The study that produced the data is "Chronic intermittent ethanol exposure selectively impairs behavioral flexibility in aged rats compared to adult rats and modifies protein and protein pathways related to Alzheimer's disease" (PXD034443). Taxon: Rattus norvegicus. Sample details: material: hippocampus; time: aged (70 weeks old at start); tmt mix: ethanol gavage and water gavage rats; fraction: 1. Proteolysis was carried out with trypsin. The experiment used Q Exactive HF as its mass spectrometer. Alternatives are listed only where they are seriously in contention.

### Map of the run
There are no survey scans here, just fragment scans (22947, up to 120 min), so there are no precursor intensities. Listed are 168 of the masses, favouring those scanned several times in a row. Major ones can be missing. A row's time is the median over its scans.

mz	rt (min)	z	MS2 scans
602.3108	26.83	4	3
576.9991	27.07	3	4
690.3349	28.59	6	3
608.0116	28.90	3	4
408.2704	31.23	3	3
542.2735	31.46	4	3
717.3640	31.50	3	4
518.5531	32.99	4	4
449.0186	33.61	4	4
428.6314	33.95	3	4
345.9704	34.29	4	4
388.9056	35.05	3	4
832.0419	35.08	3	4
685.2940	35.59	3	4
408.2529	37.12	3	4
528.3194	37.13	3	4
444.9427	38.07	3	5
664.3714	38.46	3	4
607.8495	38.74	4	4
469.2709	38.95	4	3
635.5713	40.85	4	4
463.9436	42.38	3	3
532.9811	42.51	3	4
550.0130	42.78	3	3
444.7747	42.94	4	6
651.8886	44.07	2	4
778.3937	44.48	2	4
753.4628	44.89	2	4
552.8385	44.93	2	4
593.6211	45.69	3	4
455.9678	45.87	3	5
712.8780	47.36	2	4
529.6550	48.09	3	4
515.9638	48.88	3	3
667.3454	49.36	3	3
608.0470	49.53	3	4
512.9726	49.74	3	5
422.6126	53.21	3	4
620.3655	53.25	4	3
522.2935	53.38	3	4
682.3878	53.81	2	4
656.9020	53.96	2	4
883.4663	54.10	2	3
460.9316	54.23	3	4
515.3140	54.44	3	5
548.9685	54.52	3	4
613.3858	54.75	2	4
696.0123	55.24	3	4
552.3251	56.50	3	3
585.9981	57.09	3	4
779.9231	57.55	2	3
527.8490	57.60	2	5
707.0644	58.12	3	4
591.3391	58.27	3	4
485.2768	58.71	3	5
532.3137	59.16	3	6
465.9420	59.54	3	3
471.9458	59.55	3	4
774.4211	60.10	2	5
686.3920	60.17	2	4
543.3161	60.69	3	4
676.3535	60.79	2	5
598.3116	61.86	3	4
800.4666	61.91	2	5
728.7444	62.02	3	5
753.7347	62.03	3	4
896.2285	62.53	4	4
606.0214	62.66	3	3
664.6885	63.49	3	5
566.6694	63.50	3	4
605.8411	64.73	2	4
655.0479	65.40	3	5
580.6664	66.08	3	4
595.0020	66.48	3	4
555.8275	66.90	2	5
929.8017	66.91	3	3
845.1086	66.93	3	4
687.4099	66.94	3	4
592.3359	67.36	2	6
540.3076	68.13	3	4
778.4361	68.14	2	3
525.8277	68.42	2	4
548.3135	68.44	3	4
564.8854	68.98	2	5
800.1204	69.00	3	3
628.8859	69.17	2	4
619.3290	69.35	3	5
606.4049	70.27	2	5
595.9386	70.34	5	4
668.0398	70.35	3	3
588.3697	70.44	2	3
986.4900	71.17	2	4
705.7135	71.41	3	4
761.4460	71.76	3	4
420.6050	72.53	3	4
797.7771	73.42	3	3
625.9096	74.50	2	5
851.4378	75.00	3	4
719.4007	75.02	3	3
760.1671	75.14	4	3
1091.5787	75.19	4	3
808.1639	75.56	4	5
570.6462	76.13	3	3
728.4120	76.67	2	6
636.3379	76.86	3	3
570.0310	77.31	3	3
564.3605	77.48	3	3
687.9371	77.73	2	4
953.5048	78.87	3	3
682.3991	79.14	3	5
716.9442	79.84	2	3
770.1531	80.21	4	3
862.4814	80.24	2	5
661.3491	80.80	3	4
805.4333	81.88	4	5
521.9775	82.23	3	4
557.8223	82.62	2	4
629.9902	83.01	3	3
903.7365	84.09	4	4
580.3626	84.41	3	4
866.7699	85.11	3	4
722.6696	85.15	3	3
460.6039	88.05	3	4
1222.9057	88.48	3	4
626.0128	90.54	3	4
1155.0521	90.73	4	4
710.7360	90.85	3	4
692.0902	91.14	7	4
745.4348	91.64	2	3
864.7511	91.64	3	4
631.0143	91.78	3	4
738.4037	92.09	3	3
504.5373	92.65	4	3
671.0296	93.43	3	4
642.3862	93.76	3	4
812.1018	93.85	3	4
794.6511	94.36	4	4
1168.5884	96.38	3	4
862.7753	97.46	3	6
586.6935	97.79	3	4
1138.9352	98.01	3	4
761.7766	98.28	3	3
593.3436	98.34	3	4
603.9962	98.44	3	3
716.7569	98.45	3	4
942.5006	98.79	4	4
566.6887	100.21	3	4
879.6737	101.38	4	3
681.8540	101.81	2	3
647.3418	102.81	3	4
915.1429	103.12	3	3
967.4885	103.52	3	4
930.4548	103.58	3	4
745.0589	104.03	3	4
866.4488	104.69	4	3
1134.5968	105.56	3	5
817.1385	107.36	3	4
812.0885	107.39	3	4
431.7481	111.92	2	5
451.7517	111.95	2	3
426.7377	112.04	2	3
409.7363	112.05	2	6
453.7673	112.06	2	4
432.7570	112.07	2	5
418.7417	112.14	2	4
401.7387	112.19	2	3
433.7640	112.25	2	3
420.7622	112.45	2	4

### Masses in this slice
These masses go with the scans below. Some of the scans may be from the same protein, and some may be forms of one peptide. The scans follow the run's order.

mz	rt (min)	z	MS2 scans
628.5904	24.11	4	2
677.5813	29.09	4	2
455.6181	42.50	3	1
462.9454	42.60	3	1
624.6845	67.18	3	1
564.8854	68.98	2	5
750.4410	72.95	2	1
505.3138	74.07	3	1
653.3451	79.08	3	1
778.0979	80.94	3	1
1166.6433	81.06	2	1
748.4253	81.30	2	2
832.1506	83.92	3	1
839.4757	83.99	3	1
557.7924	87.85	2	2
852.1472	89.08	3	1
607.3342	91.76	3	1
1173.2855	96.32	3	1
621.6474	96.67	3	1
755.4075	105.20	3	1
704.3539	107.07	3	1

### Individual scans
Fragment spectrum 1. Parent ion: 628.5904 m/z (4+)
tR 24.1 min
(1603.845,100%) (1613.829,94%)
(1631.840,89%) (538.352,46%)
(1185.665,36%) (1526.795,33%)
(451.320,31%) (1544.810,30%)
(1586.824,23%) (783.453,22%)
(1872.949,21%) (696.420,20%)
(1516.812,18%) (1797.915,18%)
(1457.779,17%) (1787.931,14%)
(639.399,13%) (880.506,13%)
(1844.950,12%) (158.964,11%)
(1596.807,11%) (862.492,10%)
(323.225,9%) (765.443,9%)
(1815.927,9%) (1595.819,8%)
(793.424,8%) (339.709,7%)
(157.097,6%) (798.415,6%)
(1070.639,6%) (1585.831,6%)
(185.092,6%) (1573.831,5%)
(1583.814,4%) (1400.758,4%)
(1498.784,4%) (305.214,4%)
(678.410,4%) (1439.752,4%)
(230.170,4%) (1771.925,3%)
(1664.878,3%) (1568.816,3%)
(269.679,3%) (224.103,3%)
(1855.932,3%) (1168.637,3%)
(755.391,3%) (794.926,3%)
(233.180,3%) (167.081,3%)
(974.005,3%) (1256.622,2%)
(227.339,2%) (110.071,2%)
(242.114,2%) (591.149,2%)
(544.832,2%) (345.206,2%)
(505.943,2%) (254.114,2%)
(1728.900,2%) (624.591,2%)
Proposed peptide: [+304.2071]-RVQRPEDASGGSSPSGTSK[+304.2071], probability 0.99
From: Ena/VASP-like protein (Evl, O08719)
Assigned peaks: 1603.85 -> a13 | 1613.83 -> b13-H2O | 1631.84 -> b13 | 538.35 -> y2 | 1185.67 -> b7 | 1526.80 -> b12-H2O | 451.32 -> y1 | 1544.81 -> b12 | 783.45 -> y5 | 1872.95 -> b16 | 696.42 -> y4 | 1516.81 -> a12 | 1797.92 -> b15-H2O | 1457.78 -> b11 | 1787.93 -> a15 | 639.40 -> y3 | 880.51 -> y6 | 1844.95 -> a16 | 862.49 -> y6-H2O | 765.44 -> y5-H2O | 1815.93 -> b15 | 339.71 -> y4-H2O²⁺ | 157.10 -> internal SP-CO | 1070.64 -> b6 | 185.09 -> internal SP | 1400.76 -> b10 | 305.21 -> intact tag | 678.41 -> y4-H2O | 269.68 -> y2²⁺ | 224.10 -> internal PSG-H2O | 1855.93 -> b16-NH3 | 1168.64 -> b7-NH3 | 167.08 -> internal SP-H2O | 242.11 -> internal PSG | 1728.90 -> b14

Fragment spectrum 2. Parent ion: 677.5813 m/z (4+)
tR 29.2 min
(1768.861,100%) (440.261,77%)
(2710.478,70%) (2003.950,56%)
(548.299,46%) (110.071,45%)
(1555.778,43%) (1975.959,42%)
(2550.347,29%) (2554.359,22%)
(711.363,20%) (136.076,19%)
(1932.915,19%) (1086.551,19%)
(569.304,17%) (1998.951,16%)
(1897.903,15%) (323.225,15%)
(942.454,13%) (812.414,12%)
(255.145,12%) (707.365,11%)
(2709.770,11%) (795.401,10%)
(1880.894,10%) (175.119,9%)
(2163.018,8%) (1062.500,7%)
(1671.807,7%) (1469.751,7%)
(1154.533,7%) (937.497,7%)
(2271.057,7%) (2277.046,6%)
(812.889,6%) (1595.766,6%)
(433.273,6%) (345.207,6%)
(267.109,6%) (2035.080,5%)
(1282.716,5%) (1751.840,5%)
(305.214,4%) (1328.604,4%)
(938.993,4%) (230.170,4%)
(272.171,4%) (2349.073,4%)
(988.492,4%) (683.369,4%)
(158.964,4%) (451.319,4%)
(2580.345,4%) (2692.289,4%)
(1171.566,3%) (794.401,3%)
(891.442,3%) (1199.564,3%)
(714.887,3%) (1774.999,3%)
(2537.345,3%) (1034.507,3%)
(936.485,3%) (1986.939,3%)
Proposed peptide: [+304.2071]-GADYTEPDSPREPPGGAHEPAPR, probability 0.90
From: Voltage-dependent P/Q-type calcium channel subunit alpha (Cacna1a, A0A0G2JXK1)
Assigned peaks: 440.26 -> y4 | 548.30 -> b3 | 110.07 -> immonium H | 711.36 -> b4 | 136.08 -> immonium Y | 569.30 -> y5 | 812.41 -> b5 | 255.15 -> y2-NH3 | 175.12 -> y1 | 433.27 -> b2 | 305.21 -> intact tag | 272.17 -> y2 | 988.49 -> y10 | 683.37 -> a4 | 794.40 -> b5-H2O | 891.44 -> y9

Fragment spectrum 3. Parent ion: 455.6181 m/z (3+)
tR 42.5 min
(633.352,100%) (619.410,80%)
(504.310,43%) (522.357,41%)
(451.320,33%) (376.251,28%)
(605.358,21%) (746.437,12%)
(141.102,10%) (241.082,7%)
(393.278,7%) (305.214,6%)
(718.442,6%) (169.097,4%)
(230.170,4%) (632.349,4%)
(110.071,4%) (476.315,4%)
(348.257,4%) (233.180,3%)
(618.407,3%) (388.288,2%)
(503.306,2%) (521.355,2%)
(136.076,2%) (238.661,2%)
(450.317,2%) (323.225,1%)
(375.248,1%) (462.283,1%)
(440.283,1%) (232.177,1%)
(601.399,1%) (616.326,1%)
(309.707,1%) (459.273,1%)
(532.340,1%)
Proposed peptide: [+304.2071]-AQELPAK[+304.2071], probability 0.99
From: Isoform 2 of Synaptotagmin-7 (Syt7, Q62747-2) (or a close relative)
Assigned peaks: 633.35 -> b3 | 619.41 -> y3 | 504.31 -> b2 | 522.36 -> y2 | 451.32 -> y1 | 376.25 -> b1 | 605.36 -> a3 | 746.44 -> b4 | 141.10 -> internal PA-CO | 305.21 -> intact tag | 718.44 -> a4 | 169.10 -> internal PA | 476.32 -> a2 | 348.26 -> a1 | 601.40 -> y3-H2O | 616.33 -> b3-NH3

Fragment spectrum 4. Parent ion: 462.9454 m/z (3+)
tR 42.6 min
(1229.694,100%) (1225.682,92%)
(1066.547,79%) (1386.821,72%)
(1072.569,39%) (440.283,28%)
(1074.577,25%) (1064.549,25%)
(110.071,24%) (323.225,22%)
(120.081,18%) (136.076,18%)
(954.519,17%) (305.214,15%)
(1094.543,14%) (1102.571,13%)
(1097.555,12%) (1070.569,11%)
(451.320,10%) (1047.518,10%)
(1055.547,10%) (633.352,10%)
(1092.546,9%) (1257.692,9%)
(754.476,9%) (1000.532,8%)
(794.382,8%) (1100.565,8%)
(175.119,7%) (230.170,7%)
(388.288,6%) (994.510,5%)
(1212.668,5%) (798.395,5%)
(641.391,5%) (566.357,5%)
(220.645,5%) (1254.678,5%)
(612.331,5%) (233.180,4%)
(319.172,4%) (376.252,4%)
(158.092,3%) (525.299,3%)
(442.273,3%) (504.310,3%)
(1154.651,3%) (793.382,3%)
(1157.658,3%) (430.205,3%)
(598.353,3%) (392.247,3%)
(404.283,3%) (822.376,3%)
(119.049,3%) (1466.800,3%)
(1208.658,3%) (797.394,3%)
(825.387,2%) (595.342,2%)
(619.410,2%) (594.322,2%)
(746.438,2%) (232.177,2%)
Proposed peptide: unidentified

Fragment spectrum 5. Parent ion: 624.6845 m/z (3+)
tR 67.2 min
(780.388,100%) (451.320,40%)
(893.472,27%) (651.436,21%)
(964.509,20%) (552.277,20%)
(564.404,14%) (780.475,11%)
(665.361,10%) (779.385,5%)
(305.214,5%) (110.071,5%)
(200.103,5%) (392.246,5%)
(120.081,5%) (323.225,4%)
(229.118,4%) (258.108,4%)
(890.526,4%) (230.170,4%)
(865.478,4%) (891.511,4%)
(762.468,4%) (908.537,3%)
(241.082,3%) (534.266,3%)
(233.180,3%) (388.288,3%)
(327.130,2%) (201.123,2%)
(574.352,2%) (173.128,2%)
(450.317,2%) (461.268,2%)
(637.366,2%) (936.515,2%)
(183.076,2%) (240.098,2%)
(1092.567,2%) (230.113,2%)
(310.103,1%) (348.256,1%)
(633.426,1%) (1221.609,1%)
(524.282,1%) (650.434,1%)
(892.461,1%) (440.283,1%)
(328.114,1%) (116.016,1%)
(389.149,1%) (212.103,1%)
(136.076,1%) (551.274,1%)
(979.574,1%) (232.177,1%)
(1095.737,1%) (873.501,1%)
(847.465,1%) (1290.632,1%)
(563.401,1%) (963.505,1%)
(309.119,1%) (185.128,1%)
Proposed peptide: [+304.2071]-SC[+57.0215]LDLAQESLK[+304.2071], probability 0.99
From: [F-actin]-monooxygenase MICAL1 (Mical1, D3ZBP4)
Assigned peaks: 780.39 -> b4 | 451.32 -> y1 | 893.47 -> b5 | 651.44 -> y3 | 964.51 -> b6 | 552.28 -> b2 | 564.40 -> y2 | 780.48 -> y4 | 665.36 -> b3 | 305.21 -> intact tag | 200.10 -> internal AQ | 392.25 -> b1 | 229.12 -> internal LD | 258.11 -> internal QE | 890.53 -> y5-H2O | 865.48 -> a5 | 891.51 -> y5-NH3 | 762.47 -> y4-H2O | 908.54 -> y5 | 534.27 -> b2-H2O | 201.12 -> internal SL | 173.13 -> internal SL-CO | 637.37 -> a3 | 936.52 -> a6 | 240.10 -> internal QE-H2O | 1092.57 -> b7 | 230.11 -> internal QE-CO | 633.43 -> y3-H2O | 1221.61 -> b8 | 524.28 -> a2 | 389.15 -> internal C[+57.0215]LD | 979.57 -> y6 | 1290.63 -> b9-H2O | 185.13 -> internal LA

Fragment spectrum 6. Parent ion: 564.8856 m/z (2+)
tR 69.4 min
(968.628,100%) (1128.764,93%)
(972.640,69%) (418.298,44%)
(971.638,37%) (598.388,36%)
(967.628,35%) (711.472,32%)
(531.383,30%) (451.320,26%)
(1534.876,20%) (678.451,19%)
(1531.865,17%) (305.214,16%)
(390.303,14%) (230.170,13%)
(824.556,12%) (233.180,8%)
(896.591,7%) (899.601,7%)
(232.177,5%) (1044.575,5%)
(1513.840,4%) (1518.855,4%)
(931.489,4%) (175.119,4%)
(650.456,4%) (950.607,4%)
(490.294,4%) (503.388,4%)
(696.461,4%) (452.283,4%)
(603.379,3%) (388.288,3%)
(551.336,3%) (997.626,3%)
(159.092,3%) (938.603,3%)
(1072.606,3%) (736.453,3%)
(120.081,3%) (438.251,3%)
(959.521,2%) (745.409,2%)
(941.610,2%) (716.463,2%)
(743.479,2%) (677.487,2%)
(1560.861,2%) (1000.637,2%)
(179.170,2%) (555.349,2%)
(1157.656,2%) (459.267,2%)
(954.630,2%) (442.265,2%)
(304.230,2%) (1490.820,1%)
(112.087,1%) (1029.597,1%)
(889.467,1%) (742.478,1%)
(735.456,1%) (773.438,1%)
Proposed peptide: unassigned

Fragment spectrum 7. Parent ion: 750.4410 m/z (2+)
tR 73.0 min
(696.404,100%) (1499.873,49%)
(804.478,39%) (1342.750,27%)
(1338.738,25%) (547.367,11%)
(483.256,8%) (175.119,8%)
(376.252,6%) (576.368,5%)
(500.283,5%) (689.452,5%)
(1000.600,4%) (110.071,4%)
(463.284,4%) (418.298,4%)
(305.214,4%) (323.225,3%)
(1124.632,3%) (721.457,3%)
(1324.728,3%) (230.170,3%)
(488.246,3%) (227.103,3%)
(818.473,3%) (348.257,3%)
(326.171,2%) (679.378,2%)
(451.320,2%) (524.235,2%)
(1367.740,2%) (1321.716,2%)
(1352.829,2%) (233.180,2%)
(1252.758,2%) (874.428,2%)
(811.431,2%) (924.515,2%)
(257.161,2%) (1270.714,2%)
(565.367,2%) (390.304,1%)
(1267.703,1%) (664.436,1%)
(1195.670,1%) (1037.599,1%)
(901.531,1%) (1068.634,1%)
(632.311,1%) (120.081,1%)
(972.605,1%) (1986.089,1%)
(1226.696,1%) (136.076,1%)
Proposed peptide: [+304.2071]-ASLLDPVPEVR, probability 0.99
From: Stalled ribosome sensor GCN1 (Gcn1, F1LRI5)
Assigned peaks: 696.40 -> y6 | 1499.87 -> precursor | 804.48 -> b5 | 483.26 -> y4-NH3 | 175.12 -> y1 | 376.25 -> b1 | 576.37 -> b3 | 500.28 -> y4 | 689.45 -> b4 | 1000.60 -> b7 | 463.28 -> b2 | 305.21 -> intact tag | 1124.63 -> y10 | 227.10 -> internal PE | 348.26 -> a1 | 326.17 -> internal LDP | 679.38 -> y6-NH3 | 811.43 -> y7 | 924.52 -> y8 | 257.16 -> y2-NH3 | 1037.60 -> y9 | 901.53 -> b6 | 972.61 -> a7 | 1226.70 -> b9

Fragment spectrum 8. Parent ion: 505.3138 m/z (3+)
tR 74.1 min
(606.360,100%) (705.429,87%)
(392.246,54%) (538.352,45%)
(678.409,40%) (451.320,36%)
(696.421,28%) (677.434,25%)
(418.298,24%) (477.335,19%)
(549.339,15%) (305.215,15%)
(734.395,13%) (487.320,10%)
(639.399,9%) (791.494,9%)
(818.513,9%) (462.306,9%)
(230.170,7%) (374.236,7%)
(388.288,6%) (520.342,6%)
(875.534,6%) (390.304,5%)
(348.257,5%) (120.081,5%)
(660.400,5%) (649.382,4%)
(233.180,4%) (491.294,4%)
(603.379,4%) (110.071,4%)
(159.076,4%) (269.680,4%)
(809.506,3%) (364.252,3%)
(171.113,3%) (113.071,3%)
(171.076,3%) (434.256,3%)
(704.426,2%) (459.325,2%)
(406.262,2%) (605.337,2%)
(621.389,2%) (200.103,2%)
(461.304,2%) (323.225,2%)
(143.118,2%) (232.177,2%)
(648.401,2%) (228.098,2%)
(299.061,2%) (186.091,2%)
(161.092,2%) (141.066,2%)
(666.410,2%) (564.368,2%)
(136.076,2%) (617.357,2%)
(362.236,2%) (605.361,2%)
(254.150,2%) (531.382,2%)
Proposed peptide: [+304.2071]-LMGVLGTSK[+304.2071], probability 0.99
From: Phosphorylase b kinase regulatory subunit alpha, skeletal muscle isoform (Phka1, Q64649)
Assigned peaks: 606.36 -> b3 | 705.43 -> b4 | 538.35 -> y2 | 678.41 -> y4-H2O | 451.32 -> y1 | 696.42 -> y4 | 677.43 -> a4 | 418.30 -> b1 | 549.34 -> b2 | 305.22 -> intact tag | 639.40 -> y3 | 791.49 -> y5-H2O | 818.51 -> b5 | 520.34 -> y2-H2O | 875.53 -> b6 | 390.30 -> a1 | 159.08 -> internal GT | 269.68 -> y2²⁺ | 809.51 -> y5 | 171.11 -> internal LG | 621.39 -> y3-H2O | 143.12 -> internal LG-CO | 141.07 -> internal GT-H2O

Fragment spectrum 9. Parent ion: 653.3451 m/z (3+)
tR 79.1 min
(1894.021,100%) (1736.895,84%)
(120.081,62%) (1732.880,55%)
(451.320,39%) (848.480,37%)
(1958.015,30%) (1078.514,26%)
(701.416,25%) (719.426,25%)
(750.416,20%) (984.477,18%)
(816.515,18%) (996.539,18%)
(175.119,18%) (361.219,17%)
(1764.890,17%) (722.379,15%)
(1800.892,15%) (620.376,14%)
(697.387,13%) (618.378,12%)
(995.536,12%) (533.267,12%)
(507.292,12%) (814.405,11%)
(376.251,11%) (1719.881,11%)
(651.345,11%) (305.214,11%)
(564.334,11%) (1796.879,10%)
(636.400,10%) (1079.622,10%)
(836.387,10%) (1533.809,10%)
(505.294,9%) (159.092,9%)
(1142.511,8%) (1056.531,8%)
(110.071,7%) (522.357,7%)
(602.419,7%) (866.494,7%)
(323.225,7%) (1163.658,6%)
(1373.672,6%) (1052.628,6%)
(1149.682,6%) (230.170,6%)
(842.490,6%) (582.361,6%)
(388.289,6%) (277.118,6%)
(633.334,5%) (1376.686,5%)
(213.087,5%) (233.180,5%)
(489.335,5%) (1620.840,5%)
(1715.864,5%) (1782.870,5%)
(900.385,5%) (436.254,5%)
Proposed peptide: [+304.2071]-AILVDLEP[+15.9949]GTMDSVR, carrying a sodium ion in place of a proton (+21.982 Da) at an undetermined site, probability 0.20; alternatively [+304.2071]-AILVDLEPGTM[+15.9949]DSVR with a sodium ion in place of a proton (+21.982 Da) (unlocalised), probability 0.20
From: Tubulin beta-5 chain (Tubb5, P69897) (or a close relative), if the peptide is right
Assigned peaks, taking the likeliest candidate: 1958.02 -> precursor | 816.52 -> b5 | 175.12 -> y1 | 361.22 -> y3 | 376.25 -> b1 | 305.21 -> intact tag | 1142.51 -> y10 | 602.42 -> b3 | 489.34 -> b2 | 900.39 -> y8

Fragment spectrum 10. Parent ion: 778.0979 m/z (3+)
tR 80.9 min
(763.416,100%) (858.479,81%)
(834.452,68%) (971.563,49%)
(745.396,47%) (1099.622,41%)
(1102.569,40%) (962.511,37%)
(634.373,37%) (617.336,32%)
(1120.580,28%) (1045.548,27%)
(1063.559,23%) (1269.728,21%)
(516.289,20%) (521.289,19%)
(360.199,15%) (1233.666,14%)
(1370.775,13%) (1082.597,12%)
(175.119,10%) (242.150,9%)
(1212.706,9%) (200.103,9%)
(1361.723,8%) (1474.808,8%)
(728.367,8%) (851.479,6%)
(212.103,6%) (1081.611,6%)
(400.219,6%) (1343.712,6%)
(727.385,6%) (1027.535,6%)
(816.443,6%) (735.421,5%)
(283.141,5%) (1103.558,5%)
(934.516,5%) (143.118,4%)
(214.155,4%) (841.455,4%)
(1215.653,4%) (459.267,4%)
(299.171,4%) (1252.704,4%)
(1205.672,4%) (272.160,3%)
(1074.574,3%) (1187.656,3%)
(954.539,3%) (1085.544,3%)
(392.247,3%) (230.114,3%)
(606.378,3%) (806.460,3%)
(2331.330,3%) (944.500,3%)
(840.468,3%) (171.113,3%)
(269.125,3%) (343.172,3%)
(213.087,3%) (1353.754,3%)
Proposed peptide: [+304.2071]-SELEAQTGLQILQTGVGQR, probability 0.99
From: Receptor-type tyrosine-protein phosphatase-like N (Ptprn, Q63259)
Assigned peaks: 763.42 -> b4 | 858.48 -> y8 | 834.45 -> b5 | 971.56 -> y9 | 745.40 -> y7 | 1099.62 -> y10 | 1102.57 -> b8-H2O | 962.51 -> b6 | 634.37 -> b3 | 617.34 -> y6 | 1120.58 -> b8 | 1045.55 -> b7-H2O | 1063.56 -> b7 | 1269.73 -> y12 | 516.29 -> y5 | 521.29 -> b2 | 360.20 -> y3 | 1233.67 -> b9 | 1370.78 -> y13 | 1082.60 -> y10-NH3 | 175.12 -> y1 | 242.15 -> internal LQ | 1212.71 -> y11 | 200.10 -> internal AQ | 1361.72 -> b10 | 1474.81 -> b11 | 728.37 -> y7-NH3 | 212.10 -> internal QT-H2O | 1081.61 -> y10-H2O | 400.22 -> internal QTGL | 1343.71 -> b10-H2O | 727.39 -> y7-H2O | 816.44 -> b5-H2O | 735.42 -> a4 | 1103.56 -> b8-NH3 | 934.52 -> a6 | 143.12 -> internal GL-CO | 214.16 -> internal LQ-CO | 841.46 -> y8-NH3 | 1215.65 -> b9-H2O | 459.27 -> y4 | 299.17 -> internal GLQ | 1252.70 -> y12-NH3 | 1205.67 -> a9 | 272.16 -> internal TGL | 954.54 -> y9-NH3 | 392.25 -> b1 | 230.11 -> internal QT | 606.38 -> a3 | 806.46 -> a5 | 944.50 -> b6-H2O | 840.47 -> y8-H2O | 171.11 -> internal GL | 343.17 -> y3-NH3 | 1353.75 -> y13-NH3

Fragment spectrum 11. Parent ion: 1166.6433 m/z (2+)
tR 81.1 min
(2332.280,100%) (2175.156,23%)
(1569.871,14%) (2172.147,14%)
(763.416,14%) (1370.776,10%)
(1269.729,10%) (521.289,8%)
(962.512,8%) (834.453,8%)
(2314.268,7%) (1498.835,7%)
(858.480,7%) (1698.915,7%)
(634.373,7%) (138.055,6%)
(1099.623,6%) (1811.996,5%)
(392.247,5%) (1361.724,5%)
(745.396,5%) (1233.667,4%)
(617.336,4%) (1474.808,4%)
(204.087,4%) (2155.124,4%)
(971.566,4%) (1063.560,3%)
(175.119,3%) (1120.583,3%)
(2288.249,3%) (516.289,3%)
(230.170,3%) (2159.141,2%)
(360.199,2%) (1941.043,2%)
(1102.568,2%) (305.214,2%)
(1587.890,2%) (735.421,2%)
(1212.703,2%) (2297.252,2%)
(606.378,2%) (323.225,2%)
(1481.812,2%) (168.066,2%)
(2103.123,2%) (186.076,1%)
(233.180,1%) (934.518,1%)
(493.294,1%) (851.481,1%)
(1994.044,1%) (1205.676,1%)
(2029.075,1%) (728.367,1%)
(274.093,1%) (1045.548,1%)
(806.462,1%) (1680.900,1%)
The same neutral mass as scan 10, at another charge and at about the same time. Shared peaks include that scan's y6, y7, y8, y9, y10, y11, y12 and y13.
Proposed peptide: [+304.2071]-SELEAQTGLQILQTGVGQR, probability 0.99
From: Receptor-type tyrosine-protein phosphatase-like N (Ptprn, Q63259)
Assigned peaks: 2332.28 -> precursor | 1569.87 -> y15 | 763.42 -> b4 | 1370.78 -> y13 | 1269.73 -> y12 | 521.29 -> b2 | 962.51 -> b6 | 834.45 -> b5 | 1498.84 -> y14 | 858.48 -> y8 | 1698.92 -> y16 | 634.37 -> b3 | 1099.62 -> y10 | 1812.00 -> y17 | 392.25 -> b1 | 1361.72 -> b10 | 745.40 -> y7 | 1233.67 -> b9 | 617.34 -> y6 | 1474.81 -> b11 | 971.57 -> y9 | 1063.56 -> b7 | 175.12 -> y1 | 1120.58 -> b8 | 516.29 -> y5 | 360.20 -> y3 | 1941.04 -> y18 | 1102.57 -> b8-H2O | 305.21 -> intact tag | 1587.89 -> b12 | 735.42 -> a4 | 1212.70 -> y11 | 606.38 -> a3 | 1481.81 -> y14-NH3 | 934.52 -> a6 | 493.29 -> a2 | 1205.68 -> a9 | 728.37 -> y7-NH3 | 1045.55 -> b7-H2O | 806.46 -> a5 | 1680.90 -> y16-H2O

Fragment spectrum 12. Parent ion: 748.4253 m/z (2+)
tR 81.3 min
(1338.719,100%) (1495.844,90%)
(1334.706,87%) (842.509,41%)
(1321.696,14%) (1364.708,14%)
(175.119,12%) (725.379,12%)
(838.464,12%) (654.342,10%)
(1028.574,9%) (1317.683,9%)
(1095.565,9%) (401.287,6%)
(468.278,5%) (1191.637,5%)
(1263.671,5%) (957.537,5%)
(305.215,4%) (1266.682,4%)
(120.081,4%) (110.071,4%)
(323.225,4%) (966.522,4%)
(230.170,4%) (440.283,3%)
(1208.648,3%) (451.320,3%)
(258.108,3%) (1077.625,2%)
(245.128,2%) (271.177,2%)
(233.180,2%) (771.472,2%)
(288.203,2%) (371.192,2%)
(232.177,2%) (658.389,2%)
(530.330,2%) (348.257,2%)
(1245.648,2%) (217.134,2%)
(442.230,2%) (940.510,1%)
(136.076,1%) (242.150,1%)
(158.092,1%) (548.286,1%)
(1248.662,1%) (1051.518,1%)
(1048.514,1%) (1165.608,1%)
Proposed peptide: [+304.2071]-YADALQEIIR, probability 0.99
From: Sulfide:quinone oxidoreductase, mitochondrial (Sqor, A0A9K3Y7D1)
Assigned peaks: 1495.84 -> precursor | 842.51 -> y7 | 175.12 -> y1 | 725.38 -> b4 | 838.46 -> b5 | 654.34 -> b3 | 1028.57 -> y9 | 1095.57 -> b7 | 401.29 -> y3 | 468.28 -> b1 | 957.54 -> y8 | 305.22 -> intact tag | 966.52 -> b6 | 440.28 -> a1 | 1208.65 -> b8 | 258.11 -> internal ADA | 271.18 -> y2-NH3 | 771.47 -> y6 | 288.20 -> y2 | 371.19 -> internal LQE | 658.39 -> y5 | 530.33 -> y4 | 442.23 -> internal ALQE | 940.51 -> y8-NH3 | 136.08 -> immonium Y | 158.09 -> y1-NH3

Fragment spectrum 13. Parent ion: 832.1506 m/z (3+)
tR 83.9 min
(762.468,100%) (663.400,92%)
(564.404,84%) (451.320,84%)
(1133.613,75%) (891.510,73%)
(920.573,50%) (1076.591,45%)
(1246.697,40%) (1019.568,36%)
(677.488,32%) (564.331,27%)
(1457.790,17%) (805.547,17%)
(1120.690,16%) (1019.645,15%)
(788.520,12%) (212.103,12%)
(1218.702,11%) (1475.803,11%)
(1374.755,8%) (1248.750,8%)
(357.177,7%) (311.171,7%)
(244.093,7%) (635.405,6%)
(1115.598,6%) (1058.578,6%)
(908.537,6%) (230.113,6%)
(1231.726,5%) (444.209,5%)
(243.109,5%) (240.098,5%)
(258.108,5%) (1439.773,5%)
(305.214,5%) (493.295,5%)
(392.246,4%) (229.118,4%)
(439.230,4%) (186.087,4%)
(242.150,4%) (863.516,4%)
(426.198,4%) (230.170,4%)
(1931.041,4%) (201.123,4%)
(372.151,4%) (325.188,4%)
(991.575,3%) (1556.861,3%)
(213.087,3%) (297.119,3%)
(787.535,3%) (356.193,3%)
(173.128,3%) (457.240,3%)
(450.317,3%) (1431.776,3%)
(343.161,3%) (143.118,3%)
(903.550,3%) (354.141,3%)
Proposed peptide: [+304.2071]-STAVVEQGGIQTVDQLIK[+304.2071], probability 0.99
From: Programmed cell death 6-interacting protein (Pdcd6ip, Q9QZA2)
Assigned peaks: 762.47 -> b5 | 663.40 -> b4 | 564.40 -> y2 | 451.32 -> y1 | 1133.61 -> b9 | 891.51 -> b6 | 920.57 -> y5 | 1076.59 -> b8 | 1246.70 -> b10 | 1019.57 -> b7 | 677.49 -> y3 | 564.33 -> b3 | 1457.79 -> b12-H2O | 805.55 -> y4 | 1120.69 -> y7 | 1019.65 -> y6 | 788.52 -> y4-NH3 | 212.10 -> internal QT-H2O | 1218.70 -> a10 | 1475.80 -> b12 | 1374.76 -> b11 | 1248.75 -> y8 | 357.18 -> internal VEQ | 244.09 -> internal DQ | 635.41 -> a4 | 1115.60 -> b9-H2O | 1058.58 -> b8-H2O | 230.11 -> internal QT | 1231.73 -> y8-NH3 | 444.21 -> internal QTVD | 243.11 -> internal QGG | 240.10 -> internal EQ-H2O | 258.11 -> internal EQ | 305.21 -> intact tag | 493.30 -> b2 | 392.25 -> b1 | 229.12 -> internal VE | 186.09 -> internal QG | 242.15 -> internal IQ | 863.52 -> a6 | 1931.04 -> b16 | 201.12 -> internal TV | 372.15 -> internal EQGG | 991.58 -> a7 | 1556.86 -> b13-H2O | 787.54 -> y4-H2O | 356.19 -> internal QGGI | 173.13 -> internal TV-CO | 343.16 -> internal VDQ | 903.55 -> y5-NH3

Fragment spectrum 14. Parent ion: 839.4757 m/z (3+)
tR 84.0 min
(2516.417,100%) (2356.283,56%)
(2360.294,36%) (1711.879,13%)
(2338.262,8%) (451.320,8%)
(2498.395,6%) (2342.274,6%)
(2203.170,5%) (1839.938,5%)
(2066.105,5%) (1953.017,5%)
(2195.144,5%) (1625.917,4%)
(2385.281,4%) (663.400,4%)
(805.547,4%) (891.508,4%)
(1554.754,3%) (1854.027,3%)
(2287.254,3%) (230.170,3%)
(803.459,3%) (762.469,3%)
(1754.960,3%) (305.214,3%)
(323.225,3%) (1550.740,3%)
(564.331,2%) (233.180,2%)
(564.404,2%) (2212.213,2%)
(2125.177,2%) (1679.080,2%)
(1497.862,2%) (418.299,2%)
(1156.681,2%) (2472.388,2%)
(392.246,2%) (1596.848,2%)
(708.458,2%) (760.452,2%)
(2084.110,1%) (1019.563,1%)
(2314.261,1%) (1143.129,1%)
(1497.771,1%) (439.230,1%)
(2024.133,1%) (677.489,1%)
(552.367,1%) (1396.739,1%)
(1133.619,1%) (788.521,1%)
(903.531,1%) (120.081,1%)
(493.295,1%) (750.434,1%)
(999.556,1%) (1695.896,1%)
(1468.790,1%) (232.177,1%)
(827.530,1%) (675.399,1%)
Proposed peptide: unassigned

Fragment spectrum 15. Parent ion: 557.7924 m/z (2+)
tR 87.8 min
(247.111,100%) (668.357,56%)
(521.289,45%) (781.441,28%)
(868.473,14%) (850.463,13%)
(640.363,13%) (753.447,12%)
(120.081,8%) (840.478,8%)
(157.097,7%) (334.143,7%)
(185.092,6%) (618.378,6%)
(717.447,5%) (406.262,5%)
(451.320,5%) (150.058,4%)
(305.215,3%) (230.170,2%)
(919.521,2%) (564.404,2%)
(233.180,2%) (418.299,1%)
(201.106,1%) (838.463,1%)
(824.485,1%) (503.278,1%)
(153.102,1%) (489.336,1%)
Proposed peptide: [+304.2071]-TDFLSPM, probability 0.99
From: Cytosolic acyl coenzyme A thioester hydrolase (Acot7, Q64559)
Assigned peaks: 247.11 -> y2 | 668.36 -> b3 | 521.29 -> b2 | 781.44 -> b4 | 868.47 -> b5 | 850.46 -> b5-H2O | 640.36 -> a3 | 753.45 -> a4 | 120.08 -> immonium F | 840.48 -> a5 | 157.10 -> internal SP-CO | 334.14 -> y3 | 185.09 -> internal SP | 406.26 -> b1 | 150.06 -> y1 | 305.22 -> intact tag | 503.28 -> b2-H2O

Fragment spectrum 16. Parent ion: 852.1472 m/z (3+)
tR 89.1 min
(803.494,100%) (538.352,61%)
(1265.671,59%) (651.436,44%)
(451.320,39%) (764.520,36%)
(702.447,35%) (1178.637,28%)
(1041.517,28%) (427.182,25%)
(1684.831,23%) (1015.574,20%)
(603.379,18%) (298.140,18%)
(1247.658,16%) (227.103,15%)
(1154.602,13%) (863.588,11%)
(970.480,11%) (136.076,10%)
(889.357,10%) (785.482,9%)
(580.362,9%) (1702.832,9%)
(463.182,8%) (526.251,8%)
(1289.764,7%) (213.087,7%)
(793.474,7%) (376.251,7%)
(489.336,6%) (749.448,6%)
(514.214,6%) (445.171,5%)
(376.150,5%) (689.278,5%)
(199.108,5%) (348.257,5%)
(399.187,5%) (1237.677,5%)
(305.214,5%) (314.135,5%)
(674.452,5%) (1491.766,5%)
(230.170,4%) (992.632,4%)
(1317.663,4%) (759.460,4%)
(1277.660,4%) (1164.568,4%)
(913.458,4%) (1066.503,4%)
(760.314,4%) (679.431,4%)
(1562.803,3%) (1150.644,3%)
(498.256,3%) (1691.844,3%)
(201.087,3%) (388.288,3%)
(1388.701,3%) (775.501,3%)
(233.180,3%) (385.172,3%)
Proposed peptide: [+304.2071]-ALNVTPDYSPEAEVLLSK[+304.2071], probability 0.99
From: Tetratricopeptide repeat protein 5 (Ttc5, Q5BK48)
Assigned peaks: 803.49 -> b5 | 538.35 -> y2 | 1265.67 -> b9 | 651.44 -> y3 | 451.32 -> y1 | 764.52 -> y4 | 702.45 -> b4 | 1178.64 -> b8 | 427.18 -> internal PEAE | 1015.57 -> b7 | 603.38 -> b3 | 298.14 -> internal PEA | 1247.66 -> b9-H2O | 227.10 -> internal PE | 863.59 -> y5 | 136.08 -> immonium Y | 785.48 -> b5-H2O | 463.18 -> internal PDYS | 526.25 -> internal PEAEV | 1289.76 -> y9 | 213.09 -> internal PD | 376.25 -> b1 | 489.34 -> b2 | 376.15 -> internal PDY | 689.28 -> internal PDYSPE | 199.11 -> internal TP | 348.26 -> a1 | 305.21 -> intact tag | 314.14 -> internal TPD | 674.45 -> a4 | 1491.77 -> b11 | 992.63 -> y6 | 1562.80 -> b12 | 1150.64 -> a8 | 1691.84 -> b13 | 201.09 -> internal EA | 775.50 -> a5 | 385.17 -> internal SPEA
Probably mixed in: [+304.2071]-SFSTADGAIYAMEINVEK[+304.2071] [z=3] - 580.36 -> y2 | 679.43 -> y3 | 793.47 -> y4 | 913.46 -> b6 | 970.48 -> b7 | 1041.52 -> b8 | 1154.60 -> b9 | 1237.68 -> y8 | 1317.66 -> b10 | 1388.70 -> b11

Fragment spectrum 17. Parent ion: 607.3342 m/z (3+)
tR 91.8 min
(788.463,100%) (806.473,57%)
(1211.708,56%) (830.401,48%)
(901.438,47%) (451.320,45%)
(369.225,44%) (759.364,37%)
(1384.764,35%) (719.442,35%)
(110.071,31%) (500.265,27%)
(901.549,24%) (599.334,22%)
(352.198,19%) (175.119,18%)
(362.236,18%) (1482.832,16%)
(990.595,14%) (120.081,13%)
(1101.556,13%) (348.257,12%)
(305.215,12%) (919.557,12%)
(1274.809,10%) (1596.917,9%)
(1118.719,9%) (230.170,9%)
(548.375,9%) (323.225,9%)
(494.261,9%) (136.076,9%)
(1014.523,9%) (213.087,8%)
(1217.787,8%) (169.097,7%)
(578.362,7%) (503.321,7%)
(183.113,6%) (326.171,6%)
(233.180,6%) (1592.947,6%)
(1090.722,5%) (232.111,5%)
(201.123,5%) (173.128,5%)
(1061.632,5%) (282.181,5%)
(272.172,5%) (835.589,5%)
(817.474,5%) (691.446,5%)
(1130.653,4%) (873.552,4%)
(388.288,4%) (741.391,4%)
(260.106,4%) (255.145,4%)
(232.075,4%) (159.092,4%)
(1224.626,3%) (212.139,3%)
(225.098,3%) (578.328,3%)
Proposed peptide: [+304.2071]-GPFLSLAAC[+57.0215]VMPPR, probability 0.99
From: Stalled ribosome sensor GCN1 (Gcn1, F1LRI5)
Assigned peaks: 788.46 -> b5-H2O | 806.47 -> b5 | 830.40 -> y7 | 901.44 -> y8 | 369.23 -> y3 | 759.36 -> y6 | 719.44 -> b4 | 500.27 -> y4 | 901.55 -> b6-H2O | 599.33 -> y5 | 352.20 -> y3-NH3 | 175.12 -> y1 | 362.24 -> b1 | 990.60 -> b7 | 120.08 -> immonium F | 1101.56 -> y10 | 305.22 -> intact tag | 919.56 -> b6 | 1014.52 -> y9 | 578.36 -> a3 | 183.11 -> internal LS-H2O | 232.11 -> internal C[+57.0215]V-CO | 201.12 -> internal LS | 173.13 -> internal LS-CO | 1061.63 -> b8 | 272.17 -> y2 | 691.45 -> a4 | 260.11 -> internal C[+57.0215]V | 255.15 -> y2-NH3 | 232.08 -> internal AC[+57.0215]

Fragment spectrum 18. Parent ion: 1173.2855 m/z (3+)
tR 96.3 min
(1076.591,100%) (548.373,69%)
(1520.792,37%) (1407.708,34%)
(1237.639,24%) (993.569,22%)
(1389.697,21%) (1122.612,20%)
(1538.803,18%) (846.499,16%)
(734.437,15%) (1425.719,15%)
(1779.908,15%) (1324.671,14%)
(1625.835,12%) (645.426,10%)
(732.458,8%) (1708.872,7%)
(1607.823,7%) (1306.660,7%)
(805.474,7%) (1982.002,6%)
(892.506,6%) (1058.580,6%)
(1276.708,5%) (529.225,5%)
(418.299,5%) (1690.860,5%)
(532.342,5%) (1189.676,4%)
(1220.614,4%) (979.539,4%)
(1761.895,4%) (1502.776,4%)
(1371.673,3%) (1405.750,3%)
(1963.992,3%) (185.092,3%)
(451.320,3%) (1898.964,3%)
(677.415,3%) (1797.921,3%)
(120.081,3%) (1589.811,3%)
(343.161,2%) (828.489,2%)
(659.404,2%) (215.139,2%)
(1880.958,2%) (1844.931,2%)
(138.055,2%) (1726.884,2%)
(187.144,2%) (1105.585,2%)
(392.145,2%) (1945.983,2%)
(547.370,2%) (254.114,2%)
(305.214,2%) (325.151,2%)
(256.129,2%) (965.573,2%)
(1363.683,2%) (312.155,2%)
Proposed peptide: [+304.2071]-LNLSNFEDSTLSTATTLESIPSSAGEPK[+304.2071], probability 0.99
From: Isoform 2 of Synaptotagmin-7 (Syt7, Q62747-2) (or a close relative)
Assigned peaks: 1076.59 -> y8 | 548.37 -> y2 | 1520.79 -> b11-H2O | 1407.71 -> b10-H2O | 1237.64 -> b8 | 993.57 -> b6 | 1122.61 -> b7 | 1538.80 -> b11 | 846.50 -> b5 | 734.44 -> y4 | 1425.72 -> b10 | 1779.91 -> b14-H2O | 1324.67 -> b9 | 1625.84 -> b12 | 645.43 -> b3 | 732.46 -> b4 | 1708.87 -> b13-H2O | 1607.82 -> b12-H2O | 1306.66 -> b9-H2O | 805.47 -> y5 | 1982.00 -> b16-H2O | 892.51 -> y6 | 1058.58 -> y8-H2O | 1276.71 -> y10 | 529.23 -> internal PSSAGE | 418.30 -> b1 | 532.34 -> b2 | 1189.68 -> y9 | 1220.61 -> b8-NH3 | 979.54 -> y7 | 1405.75 -> y11 | 185.09 -> internal PS | 451.32 -> y1 | 1898.96 -> b15 | 677.42 -> y3 | 1797.92 -> b14 | 120.08 -> immonium F | 343.16 -> internal PSSA | 828.49 -> b5-H2O | 659.40 -> y3-H2O | 215.14 -> internal TL | 1880.96 -> b15-H2O | 1726.88 -> b13 | 187.14 -> internal TL-CO | 1105.59 -> b7-NH3 | 392.15 -> internal FED | 305.21 -> intact tag | 965.57 -> a6

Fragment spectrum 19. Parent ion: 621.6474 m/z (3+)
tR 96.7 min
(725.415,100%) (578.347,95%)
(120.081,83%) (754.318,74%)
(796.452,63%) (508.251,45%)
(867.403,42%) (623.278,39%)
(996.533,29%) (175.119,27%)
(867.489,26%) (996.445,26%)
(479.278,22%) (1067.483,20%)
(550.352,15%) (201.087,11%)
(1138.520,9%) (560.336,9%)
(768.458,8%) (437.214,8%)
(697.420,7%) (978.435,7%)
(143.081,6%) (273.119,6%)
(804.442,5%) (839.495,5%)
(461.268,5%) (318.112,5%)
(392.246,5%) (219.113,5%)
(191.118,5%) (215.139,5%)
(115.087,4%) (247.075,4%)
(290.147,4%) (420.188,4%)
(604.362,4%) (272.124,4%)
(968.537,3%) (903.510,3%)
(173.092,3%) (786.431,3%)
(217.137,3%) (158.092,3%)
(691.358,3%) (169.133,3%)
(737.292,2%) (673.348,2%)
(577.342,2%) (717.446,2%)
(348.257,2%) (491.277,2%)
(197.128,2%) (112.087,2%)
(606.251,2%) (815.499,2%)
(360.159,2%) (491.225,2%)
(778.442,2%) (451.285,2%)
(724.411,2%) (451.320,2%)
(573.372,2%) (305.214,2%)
Proposed peptide: [+304.2071]-SSVFAAEIMDAFDR, probability 0.99
From: Bcl-2-related ovarian killer protein (Bok, Q792S6)
Assigned peaks: 725.42 -> b4 | 578.35 -> b3 | 120.08 -> immonium F | 754.32 -> y6 | 796.45 -> b5 | 508.25 -> y4 | 867.40 -> y7 | 623.28 -> y5 | 996.53 -> b7 | 175.12 -> y1 | 867.49 -> b6 | 996.45 -> y8 | 479.28 -> b2 | 1067.48 -> y9 | 550.35 -> a3 | 201.09 -> internal AE | 1138.52 -> y10 | 560.34 -> b3-H2O | 768.46 -> a5 | 437.21 -> y3 | 697.42 -> a4 | 978.44 -> y8-H2O | 143.08 -> internal AA | 273.12 -> y2-NH3 | 839.50 -> a6 | 461.27 -> b2-H2O | 318.11 -> internal MDA | 392.25 -> b1 | 219.11 -> y3²⁺ | 115.09 -> internal AA-CO | 247.08 -> internal MD | 290.15 -> y2 | 420.19 -> y3-NH3 | 272.12 -> internal AAE | 968.54 -> a7 | 173.09 -> internal AE-CO | 158.09 -> y1-NH3 | 737.29 -> y6-NH3 | 112.09 -> immonium R-NH3 | 606.25 -> y5-NH3 | 360.16 -> internal IMD | 491.23 -> y4-NH3 | 778.44 -> b5-H2O | 451.29 -> a2 | 305.21 -> intact tag

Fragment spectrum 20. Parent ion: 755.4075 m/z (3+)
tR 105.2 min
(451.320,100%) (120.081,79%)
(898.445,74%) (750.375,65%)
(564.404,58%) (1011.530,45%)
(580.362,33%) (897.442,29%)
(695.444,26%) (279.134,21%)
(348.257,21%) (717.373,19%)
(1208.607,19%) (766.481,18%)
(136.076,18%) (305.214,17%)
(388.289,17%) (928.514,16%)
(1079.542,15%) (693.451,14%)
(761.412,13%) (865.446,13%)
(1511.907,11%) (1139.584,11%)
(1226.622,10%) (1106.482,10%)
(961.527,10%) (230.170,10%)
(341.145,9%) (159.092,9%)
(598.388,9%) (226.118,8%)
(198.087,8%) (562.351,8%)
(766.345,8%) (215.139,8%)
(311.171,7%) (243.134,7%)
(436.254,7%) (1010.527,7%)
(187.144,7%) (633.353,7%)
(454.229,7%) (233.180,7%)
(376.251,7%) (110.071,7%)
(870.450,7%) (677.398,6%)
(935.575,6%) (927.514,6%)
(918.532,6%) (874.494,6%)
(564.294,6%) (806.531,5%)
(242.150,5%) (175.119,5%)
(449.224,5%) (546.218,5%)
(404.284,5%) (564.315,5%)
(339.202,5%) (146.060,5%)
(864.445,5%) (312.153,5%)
Proposed peptide: [+304.2071]-DGSWFIQSLC[+57.0215]AMLK[+304.2071], probability 0.99
From: Caspase-3 (Casp3, P55213)
Assigned peaks: 451.32 -> y1 | 120.08 -> immonium F | 750.38 -> b4 | 564.40 -> y2 | 897.44 -> b5 | 695.44 -> y3 | 766.48 -> y4 | 305.21 -> intact tag | 159.09 -> immonium W | 1010.53 -> b6 | 564.29 -> b3 | 242.15 -> internal IQ

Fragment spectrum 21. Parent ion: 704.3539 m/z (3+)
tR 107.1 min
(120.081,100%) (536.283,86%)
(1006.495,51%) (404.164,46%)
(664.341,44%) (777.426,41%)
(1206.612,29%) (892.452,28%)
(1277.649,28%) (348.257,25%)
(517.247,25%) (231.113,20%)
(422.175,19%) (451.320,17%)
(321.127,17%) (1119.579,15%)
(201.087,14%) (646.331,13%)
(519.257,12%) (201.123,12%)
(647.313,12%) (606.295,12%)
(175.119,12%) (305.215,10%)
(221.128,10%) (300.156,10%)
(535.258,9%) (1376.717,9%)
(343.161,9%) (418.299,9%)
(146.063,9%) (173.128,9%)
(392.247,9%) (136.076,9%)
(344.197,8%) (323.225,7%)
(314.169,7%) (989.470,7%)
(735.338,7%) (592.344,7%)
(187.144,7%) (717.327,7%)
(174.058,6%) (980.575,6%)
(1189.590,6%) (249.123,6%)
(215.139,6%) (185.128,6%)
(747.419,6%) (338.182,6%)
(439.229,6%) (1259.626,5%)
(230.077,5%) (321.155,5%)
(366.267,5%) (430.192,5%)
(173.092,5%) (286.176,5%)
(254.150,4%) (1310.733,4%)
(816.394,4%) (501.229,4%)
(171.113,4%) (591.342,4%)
Proposed peptide: [+42.0106]-MFTLAEVASLNDIQPTYR, probability 0.99
From: Volume-regulated anion channel subunit LRRC8D (Lrrc8d, Q5U308)
Assigned peaks: 120.08 -> immonium F | 536.28 -> y4 | 1006.50 -> y8 | 404.16 -> b3-H2O | 664.34 -> y5 | 777.43 -> y6 | 1206.61 -> y10 | 892.45 -> y7 | 1277.65 -> y11 | 517.25 -> b4-H2O | 231.11 -> internal FT-H2O | 422.18 -> b3 | 321.13 -> b2 | 1119.58 -> y9 | 201.09 -> internal AE | 646.33 -> y5-H2O | 519.26 -> y4-NH3 | 201.12 -> internal SL | 647.31 -> y5-NH3 | 606.30 -> b5 | 175.12 -> y1 | 221.13 -> internal FT-CO | 300.16 -> internal AEV | 535.26 -> b4 | 1376.72 -> y12 | 343.16 -> internal LND | 146.06 -> a1 | 173.13 -> internal SL-CO | 136.08 -> immonium Y | 314.17 -> internal LAE | 989.47 -> y8-NH3 | 735.34 -> b6 | 187.14 -> internal TL-CO | 717.33 -> b6-H2O | 174.06 -> b1 | 1189.59 -> y10-NH3 | 249.12 -> internal FT | 215.14 -> internal TL | 185.13 -> internal LA | 338.18 -> y2 | 439.23 -> y3 | 230.08 -> internal ND | 321.16 -> y2-NH3 | 430.19 -> internal SLND | 173.09 -> internal AE-CO | 286.18 -> internal TLA | 816.39 -> b7-H2O | 171.11 -> internal VA

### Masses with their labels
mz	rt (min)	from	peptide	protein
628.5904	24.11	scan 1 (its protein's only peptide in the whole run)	[+304.2071]-RVQRPEDASGGSSPSGTSK[+304.2071]	Evl (rests on one peptide)
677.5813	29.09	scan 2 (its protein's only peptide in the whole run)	[+304.2071]-GADYTEPDSPREPPGGAHEPAPR	Cacna1a (rests on one peptide)
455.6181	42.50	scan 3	[+304.2071]-AQELPAK[+304.2071]	Syt7 (or a close relative)
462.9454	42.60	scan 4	unassigned	-
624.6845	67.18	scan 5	[+304.2071]-SC[+57.0215]LDLAQESLK[+304.2071]	Mical1
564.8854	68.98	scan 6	unassigned	-
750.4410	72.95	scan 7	[+304.2071]-ASLLDPVPEVR	Gcn1
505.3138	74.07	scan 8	[+304.2071]-LMGVLGTSK[+304.2071]	Phka1
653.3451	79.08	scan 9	[+304.2071]-AILVDLEP[+15.9949]GTMDSVR and a sodium ion in place of a proton (+21.982 Da), position not fixed by the fragments (only a guess)	Tubb5 (or a close relative), if the peptide is right
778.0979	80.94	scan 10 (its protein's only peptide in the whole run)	[+304.2071]-SELEAQTGLQILQTGVGQR	Ptprn (rests on one peptide)
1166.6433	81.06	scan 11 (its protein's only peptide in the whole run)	[+304.2071]-SELEAQTGLQILQTGVGQR	Ptprn (rests on one peptide)
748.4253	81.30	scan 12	[+304.2071]-YADALQEIIR	Sqor
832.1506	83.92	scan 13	[+304.2071]-STAVVEQGGIQTVDQLIK[+304.2071]	Pdcd6ip
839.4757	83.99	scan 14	unassigned	-
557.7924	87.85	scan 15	[+304.2071]-TDFLSPM	Acot7
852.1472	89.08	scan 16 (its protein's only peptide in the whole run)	[+304.2071]-ALNVTPDYSPEAEVLLSK[+304.2071]	Ttc5 (rests on one peptide)
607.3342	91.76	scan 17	[+304.2071]-GPFLSLAAC[+57.0215]VMPPR	Gcn1
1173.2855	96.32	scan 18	[+304.2071]-LNLSNFEDSTLSTATTLESIPSSAGEPK[+304.2071]	Syt7 (or a close relative)
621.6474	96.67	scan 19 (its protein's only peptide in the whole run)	[+304.2071]-SSVFAAEIMDAFDR	Bok (rests on one peptide)
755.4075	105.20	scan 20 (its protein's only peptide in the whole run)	[+304.2071]-DGSWFIQSLC[+57.0215]AMLK[+304.2071]	Casp3 (rests on one peptide)
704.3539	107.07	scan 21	[+42.0106]-MFTLAEVASLNDIQPTYR	Lrrc8d

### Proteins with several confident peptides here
- Scans 3 and 18: 2 peptides of Isoform 2 of Synaptotagmin-7 (Syt7, Q62747-2). These scans cover residues 188-215 and 443-449 of its 687 residues. Each could also come from a close relative.
- Scans 7 and 17: 2 peptides of Stalled ribosome sensor GCN1 (Gcn1, F1LRI5). These scans cover residues 899-912 and 1664-1674 of its 2671 residues.